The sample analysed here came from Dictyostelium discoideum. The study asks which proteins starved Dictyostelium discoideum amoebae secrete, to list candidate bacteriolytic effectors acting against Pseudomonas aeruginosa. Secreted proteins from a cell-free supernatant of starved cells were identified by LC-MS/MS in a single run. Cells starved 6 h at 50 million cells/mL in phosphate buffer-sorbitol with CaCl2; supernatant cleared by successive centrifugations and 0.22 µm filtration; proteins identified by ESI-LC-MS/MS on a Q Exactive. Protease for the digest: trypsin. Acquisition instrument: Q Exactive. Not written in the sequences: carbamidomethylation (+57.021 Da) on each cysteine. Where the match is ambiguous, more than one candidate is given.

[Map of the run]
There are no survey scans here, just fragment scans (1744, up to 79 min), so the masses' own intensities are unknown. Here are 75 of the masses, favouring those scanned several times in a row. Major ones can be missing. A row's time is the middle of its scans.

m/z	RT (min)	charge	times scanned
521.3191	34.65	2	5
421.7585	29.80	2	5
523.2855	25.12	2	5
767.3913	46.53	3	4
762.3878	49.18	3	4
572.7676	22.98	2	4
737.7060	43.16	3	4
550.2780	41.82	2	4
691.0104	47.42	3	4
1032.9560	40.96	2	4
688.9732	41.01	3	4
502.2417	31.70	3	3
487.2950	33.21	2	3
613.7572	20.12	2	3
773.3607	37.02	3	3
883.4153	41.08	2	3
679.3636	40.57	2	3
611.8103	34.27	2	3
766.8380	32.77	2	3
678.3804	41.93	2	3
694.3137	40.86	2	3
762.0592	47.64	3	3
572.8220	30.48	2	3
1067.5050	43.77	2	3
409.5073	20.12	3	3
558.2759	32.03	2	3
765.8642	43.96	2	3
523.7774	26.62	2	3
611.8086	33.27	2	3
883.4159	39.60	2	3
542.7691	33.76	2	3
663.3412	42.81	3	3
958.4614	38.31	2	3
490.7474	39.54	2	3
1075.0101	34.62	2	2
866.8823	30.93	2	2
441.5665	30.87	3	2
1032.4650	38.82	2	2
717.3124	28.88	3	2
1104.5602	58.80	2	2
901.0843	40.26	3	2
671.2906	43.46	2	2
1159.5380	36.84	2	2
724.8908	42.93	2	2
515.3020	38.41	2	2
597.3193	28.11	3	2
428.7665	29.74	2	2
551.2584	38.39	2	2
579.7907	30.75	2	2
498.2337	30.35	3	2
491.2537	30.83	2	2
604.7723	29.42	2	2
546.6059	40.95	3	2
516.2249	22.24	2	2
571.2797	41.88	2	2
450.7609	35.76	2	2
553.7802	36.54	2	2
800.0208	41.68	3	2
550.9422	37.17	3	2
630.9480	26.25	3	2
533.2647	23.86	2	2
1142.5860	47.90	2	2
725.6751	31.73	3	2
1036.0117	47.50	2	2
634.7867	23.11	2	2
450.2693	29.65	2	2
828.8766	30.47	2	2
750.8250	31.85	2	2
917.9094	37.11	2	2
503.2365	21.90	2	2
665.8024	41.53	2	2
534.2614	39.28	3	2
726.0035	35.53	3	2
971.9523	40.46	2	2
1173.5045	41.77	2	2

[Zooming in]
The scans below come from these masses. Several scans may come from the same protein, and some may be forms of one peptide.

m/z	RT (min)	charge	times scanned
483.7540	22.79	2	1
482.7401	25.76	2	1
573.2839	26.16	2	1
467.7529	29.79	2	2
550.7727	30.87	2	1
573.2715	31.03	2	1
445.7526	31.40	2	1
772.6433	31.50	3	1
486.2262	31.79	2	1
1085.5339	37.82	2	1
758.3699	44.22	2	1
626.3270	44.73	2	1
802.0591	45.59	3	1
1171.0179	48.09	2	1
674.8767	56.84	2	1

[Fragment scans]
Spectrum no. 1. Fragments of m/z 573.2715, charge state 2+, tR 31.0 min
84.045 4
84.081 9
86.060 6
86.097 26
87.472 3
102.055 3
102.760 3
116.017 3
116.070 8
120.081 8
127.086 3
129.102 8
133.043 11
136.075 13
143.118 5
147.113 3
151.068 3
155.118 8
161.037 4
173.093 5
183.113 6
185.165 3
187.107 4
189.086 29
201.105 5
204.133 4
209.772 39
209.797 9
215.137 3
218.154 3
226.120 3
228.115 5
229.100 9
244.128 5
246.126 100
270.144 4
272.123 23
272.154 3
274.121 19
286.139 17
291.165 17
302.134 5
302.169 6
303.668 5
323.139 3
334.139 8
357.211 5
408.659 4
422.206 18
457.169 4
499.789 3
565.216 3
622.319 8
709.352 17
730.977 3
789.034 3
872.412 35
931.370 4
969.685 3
Fragment matches: {"147.113": "y1 +K", "204.133": "y2 +G", "291.165": "y3 +S", "422.206": "y4 +M", "622.319": "y6 +TV", "709.352": "y7 +S", "872.412": "y8 +Y", "274.121": "b2 +CI", "129.102": "y1-H2O", "187.107": "y2-NH3", "133.043": "a1", "246.126": "a2", "189.086": "int ST", "84.081": "imm. K-NH3", "86.097": "imm. L/I", "136.075": "imm. Y"}
Peptide: CIYSTVMSGK - confident
Source protein: Autophagy-related protein 27 (DDB_G0292610, Q54CZ8)

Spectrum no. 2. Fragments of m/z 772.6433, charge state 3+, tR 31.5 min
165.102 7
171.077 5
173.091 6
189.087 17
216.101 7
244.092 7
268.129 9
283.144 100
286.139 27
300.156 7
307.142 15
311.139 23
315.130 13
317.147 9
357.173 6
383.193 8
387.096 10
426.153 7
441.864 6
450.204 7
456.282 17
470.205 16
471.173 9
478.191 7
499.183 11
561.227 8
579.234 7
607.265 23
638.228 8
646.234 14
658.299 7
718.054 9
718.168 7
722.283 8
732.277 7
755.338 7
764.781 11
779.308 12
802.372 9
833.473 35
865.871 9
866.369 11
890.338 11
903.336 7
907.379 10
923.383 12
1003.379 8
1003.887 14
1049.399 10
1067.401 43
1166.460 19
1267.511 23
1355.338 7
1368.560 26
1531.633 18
Fragment matches: none
Peptide: no reliable match

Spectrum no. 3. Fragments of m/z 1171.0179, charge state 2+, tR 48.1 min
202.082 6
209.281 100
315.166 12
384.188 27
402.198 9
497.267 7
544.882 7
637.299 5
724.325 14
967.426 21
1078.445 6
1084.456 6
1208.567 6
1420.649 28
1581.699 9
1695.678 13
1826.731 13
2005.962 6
Fragment matches: {"637.299": "y6", "724.325": "y7 +S", "967.426": "y9 +GW", "1208.567": "y11 +LQ", "1420.649": "y13 +PD", "1826.731": "y16 +MDC", "202.082": "b2 +NS", "315.166": "b3 +L", "402.198": "b4 +S", "1078.445": "y10-NH3", "384.188": "b4-H2O", "497.267": "b5-H2O"}
Peptide: NSLSIMDCPDLQGWSCSGSVK - confident
Source protein: Ribonuclease DdI (ddiA, Q7M438)

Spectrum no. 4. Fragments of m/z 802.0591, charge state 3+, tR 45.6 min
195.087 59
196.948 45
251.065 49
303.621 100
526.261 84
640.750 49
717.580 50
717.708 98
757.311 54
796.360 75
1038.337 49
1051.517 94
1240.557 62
Fragment matches: {"1051.517": "y9", "526.261": "y9^2", "195.087": "b2 +HG", "1240.557": "b12"}
Peptide: HGTCSITGPITDIHDYFATGIK - possible
Source protein: Ribonuclease DdI (ddiA, Q7M438), if the peptide is right

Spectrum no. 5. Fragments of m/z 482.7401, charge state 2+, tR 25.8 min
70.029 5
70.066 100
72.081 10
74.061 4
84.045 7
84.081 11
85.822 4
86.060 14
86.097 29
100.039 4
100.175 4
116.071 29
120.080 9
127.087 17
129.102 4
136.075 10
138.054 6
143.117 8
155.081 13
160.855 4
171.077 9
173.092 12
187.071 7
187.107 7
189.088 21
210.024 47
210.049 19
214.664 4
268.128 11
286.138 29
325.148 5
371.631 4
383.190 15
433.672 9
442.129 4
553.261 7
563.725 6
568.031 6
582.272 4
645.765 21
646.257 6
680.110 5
Fragment matches: none
Peptide: unassigned

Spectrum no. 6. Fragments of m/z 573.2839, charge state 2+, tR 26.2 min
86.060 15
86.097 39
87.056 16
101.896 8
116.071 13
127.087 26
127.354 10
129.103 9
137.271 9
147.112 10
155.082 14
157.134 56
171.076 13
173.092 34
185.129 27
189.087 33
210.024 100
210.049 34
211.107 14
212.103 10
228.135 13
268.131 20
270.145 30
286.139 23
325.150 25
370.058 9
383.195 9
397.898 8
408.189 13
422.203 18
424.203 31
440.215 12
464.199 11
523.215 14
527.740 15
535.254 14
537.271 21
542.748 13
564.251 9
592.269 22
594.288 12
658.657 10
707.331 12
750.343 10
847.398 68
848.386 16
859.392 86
Fragment matches: {"147.112": "y1 +K", "408.189": "y3 +CT", "523.215": "y4 +D", "750.343": "y6 +NL", "847.398": "y7 +P", "424.203": "y7^2", "185.129": "b2 +AL", "129.103": "y1-H2O", "157.134": "a2", "440.215": "int PNLD", "86.097": "imm. L/I", "87.056": "imm. N"}
Peptide: ALNPNLDCTK - confident
Source protein: Uncharacterized protein DDB_G0273701/DDB_G0273221 (DDB_G0273701, Q557A2)

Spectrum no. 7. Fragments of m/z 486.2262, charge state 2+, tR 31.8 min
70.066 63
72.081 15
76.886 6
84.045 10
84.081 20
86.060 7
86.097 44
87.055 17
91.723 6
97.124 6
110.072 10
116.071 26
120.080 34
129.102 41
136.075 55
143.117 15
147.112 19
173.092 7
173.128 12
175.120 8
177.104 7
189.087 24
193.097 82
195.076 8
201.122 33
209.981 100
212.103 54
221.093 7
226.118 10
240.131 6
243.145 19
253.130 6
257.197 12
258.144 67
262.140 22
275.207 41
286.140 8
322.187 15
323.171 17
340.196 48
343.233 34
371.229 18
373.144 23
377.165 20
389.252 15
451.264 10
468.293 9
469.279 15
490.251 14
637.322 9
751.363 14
Fragment matches: {"147.112": "y1 +K", "262.140": "y2 +D", "377.165": "y3 +D", "490.251": "y4 +I", "637.322": "y5 +F", "751.363": "y6 +N", "221.093": "b2 +GY", "129.102": "y1-H2O", "193.097": "a2", "84.081": "imm. K-NH3", "86.097": "imm. L/I", "87.055": "imm. N", "120.080": "imm. F", "136.075": "imm. Y"}
Peptide: GYNFIDDK - confident
Source protein: Uncharacterized protein (DDB_G0267608, Q55GM4)

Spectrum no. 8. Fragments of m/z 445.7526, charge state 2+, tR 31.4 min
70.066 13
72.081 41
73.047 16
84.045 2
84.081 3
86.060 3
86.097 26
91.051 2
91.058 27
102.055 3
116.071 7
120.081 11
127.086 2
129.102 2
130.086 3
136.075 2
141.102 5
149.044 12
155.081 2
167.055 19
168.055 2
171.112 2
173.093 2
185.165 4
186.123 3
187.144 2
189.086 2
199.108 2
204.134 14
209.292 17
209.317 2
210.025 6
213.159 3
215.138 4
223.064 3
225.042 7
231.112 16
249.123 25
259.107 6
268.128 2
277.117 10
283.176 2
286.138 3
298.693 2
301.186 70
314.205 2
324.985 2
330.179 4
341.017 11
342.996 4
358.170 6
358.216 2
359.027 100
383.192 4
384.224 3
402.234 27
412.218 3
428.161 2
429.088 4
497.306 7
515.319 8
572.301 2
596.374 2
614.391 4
Fragment matches: none
Peptide: unassigned

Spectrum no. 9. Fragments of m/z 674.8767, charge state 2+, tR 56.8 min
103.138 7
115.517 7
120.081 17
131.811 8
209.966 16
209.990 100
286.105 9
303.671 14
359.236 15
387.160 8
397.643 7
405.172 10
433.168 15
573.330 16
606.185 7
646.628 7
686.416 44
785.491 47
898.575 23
Fragment matches: {"359.236": "y3 +ALR", "573.330": "y5 +VD", "686.416": "y6 +I", "785.491": "y7 +V", "898.575": "y8 +L", "286.105": "b3-H2O", "433.168": "b4-H2O", "120.081": "imm. F"}
Peptide: ESSFLVIVDALR - probable
Source protein: Transmembrane protein (DDB_G0284805, Q54P42)

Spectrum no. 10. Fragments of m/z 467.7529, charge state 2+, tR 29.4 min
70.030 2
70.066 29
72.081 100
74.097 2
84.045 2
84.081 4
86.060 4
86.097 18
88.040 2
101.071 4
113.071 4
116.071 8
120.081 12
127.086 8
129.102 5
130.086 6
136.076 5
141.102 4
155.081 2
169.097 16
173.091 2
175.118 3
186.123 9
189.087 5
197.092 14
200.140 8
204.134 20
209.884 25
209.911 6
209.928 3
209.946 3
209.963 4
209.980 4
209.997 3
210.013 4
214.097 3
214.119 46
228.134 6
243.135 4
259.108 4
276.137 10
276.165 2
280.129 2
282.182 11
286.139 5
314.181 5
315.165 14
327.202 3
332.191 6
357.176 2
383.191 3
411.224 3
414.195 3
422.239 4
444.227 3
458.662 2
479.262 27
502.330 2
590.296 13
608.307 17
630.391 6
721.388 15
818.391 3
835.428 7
Fragment matches: none
Peptide: not identified

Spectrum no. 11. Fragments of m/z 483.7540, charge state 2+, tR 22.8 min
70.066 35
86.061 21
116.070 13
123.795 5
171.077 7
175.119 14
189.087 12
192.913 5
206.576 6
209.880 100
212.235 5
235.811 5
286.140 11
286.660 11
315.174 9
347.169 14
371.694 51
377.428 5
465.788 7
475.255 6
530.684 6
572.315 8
Fragment matches: none
Peptide: not identified

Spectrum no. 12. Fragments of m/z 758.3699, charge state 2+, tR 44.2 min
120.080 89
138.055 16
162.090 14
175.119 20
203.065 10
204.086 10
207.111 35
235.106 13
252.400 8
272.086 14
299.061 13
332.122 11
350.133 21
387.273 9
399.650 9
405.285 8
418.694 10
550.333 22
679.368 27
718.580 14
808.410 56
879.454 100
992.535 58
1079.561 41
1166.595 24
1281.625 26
Fragment matches: {"175.119": "y1 +R", "387.273": "y3 +IV", "550.333": "y4 +Y", "679.368": "y5 +E", "808.410": "y6 +E", "879.454": "y7 +A", "992.535": "y8 +L", "1079.561": "y9 +S", "1166.595": "y10 +S", "1281.625": "y11 +D", "235.106": "b2 +FS", "350.133": "b3 +D", "332.122": "b3-H2O", "207.111": "a2", "203.065": "int SD", "120.080": "imm. F"}
Peptide: FSDSSLAEEYIVR - confident
Source protein: Uncharacterized protein (DDB_G0269750, Q55D84)

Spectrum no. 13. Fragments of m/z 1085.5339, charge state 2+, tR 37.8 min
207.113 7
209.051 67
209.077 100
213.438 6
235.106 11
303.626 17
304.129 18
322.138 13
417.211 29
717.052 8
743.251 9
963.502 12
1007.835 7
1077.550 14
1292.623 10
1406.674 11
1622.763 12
Fragment matches: {"963.502": "y9", "1077.550": "y10 +N", "1292.623": "y12 +SQ", "1406.674": "y13 +N", "1622.763": "y15 +SE", "235.106": "b2 +SF", "322.138": "b3 +S", "304.129": "b3-H2O", "417.211": "b4-H2O", "207.113": "a2"}
Peptide: SFSILSENSQNSQQTASTIK - probable
Source protein: Beta-lactamase-type transpeptidase fold containing protein (DDB_G0267848, Q55G30)

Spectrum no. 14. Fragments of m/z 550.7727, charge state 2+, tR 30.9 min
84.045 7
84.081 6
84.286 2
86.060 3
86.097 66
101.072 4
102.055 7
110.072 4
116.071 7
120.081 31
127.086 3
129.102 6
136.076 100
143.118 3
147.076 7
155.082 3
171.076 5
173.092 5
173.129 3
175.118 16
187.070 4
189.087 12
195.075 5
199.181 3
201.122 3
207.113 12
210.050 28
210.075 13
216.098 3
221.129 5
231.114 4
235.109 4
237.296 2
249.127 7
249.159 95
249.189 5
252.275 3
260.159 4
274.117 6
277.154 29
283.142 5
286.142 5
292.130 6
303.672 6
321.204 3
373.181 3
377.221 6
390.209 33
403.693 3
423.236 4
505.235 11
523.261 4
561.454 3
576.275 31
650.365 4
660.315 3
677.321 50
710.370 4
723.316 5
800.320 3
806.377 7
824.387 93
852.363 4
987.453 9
Fragment matches: {"175.118": "y1 +R", "390.209": "y3 +SQ", "505.235": "y4 +D", "576.275": "y5 +A", "677.321": "y6 +T", "824.387": "y7 +F", "987.453": "y8 +Y", "277.154": "b2 +LY", "373.181": "y3-NH3", "806.377": "y7-H2O", "403.693": "y7-H2O^2", "249.159": "a2", "155.082": "int TA-H2O", "173.092": "int TA", "187.070": "int AD", "216.098": "int SQ", "84.045": "imm. Q-NH3", "86.097": "imm. L/I", "101.072": "imm. Q", "120.081": "imm. F", "136.076": "imm. Y"}
Peptide: LYFTADSQR - confident
Source protein: Lysozyme C (alyC, Q8T1G5) (or a close relative)

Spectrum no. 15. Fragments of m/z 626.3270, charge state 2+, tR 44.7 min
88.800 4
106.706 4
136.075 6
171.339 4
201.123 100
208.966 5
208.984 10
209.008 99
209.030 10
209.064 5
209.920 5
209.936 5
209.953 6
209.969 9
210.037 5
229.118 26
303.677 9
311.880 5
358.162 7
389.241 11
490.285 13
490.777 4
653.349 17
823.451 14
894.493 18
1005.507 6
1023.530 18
Fragment matches: {"389.241": "y3 +LEK", "490.285": "y4 +T", "653.349": "y5 +Y", "823.451": "y7 +GL", "894.493": "y8 +A", "1023.530": "y9 +E", "229.118": "b2 +DI", "358.162": "b3 +E", "1005.507": "y9-H2O", "201.123": "a2", "136.075": "imm. Y"}
Peptide: DIEAGLYTLEK - confident
Source protein: Beta-lactamase-type transpeptidase fold containing protein (DDB_G0267848, Q55G30)

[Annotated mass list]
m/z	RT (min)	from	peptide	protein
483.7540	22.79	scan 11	unlabelled	-
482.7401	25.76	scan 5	unlabelled	-
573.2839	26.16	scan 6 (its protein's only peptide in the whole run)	ALNPNLDCTK	DDB_G0273701 (rests on one peptide)
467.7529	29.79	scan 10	unlabelled	-
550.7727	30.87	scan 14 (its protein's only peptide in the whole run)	LYFTADSQR	alyC (or a close relative) (rests on one peptide)
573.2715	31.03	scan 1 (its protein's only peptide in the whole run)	CIYSTVMSGK	Autophagy-related protein 27 (Q54CZ8) (rests on one peptide)
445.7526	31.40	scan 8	unlabelled	-
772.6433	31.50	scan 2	unlabelled	-
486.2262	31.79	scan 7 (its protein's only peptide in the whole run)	GYNFIDDK	Uncharacterized protein (Q55GM4) (rests on one peptide)
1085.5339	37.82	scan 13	SFSILSENSQNSQQTASTIK	Beta-lactamase-type transpeptidase fold containing protein (Q55G30)
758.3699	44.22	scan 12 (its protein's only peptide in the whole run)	FSDSSLAEEYIVR	Uncharacterized protein (Q55D84) (rests on one peptide)
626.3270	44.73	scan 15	DIEAGLYTLEK	Beta-lactamase-type transpeptidase fold containing protein (Q55G30)
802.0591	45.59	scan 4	HGTCSITGPITDIHDYFATGIK (uncertain)	ddiA, if the peptide is right
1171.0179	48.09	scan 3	NSLSIMDCPDLQGWSCSGSVK	ddiA
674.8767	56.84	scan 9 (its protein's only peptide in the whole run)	ESSFLVIVDALR	Transmembrane protein (Q54P42) (rests on one peptide)

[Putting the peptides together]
- Scans 13 and 15: 2 peptides of Beta-lactamase-type transpeptidase fold containing protein (DDB_G0267848, Q55G30). These scans cover residues 68-87 and 97-107 of its 332 residues.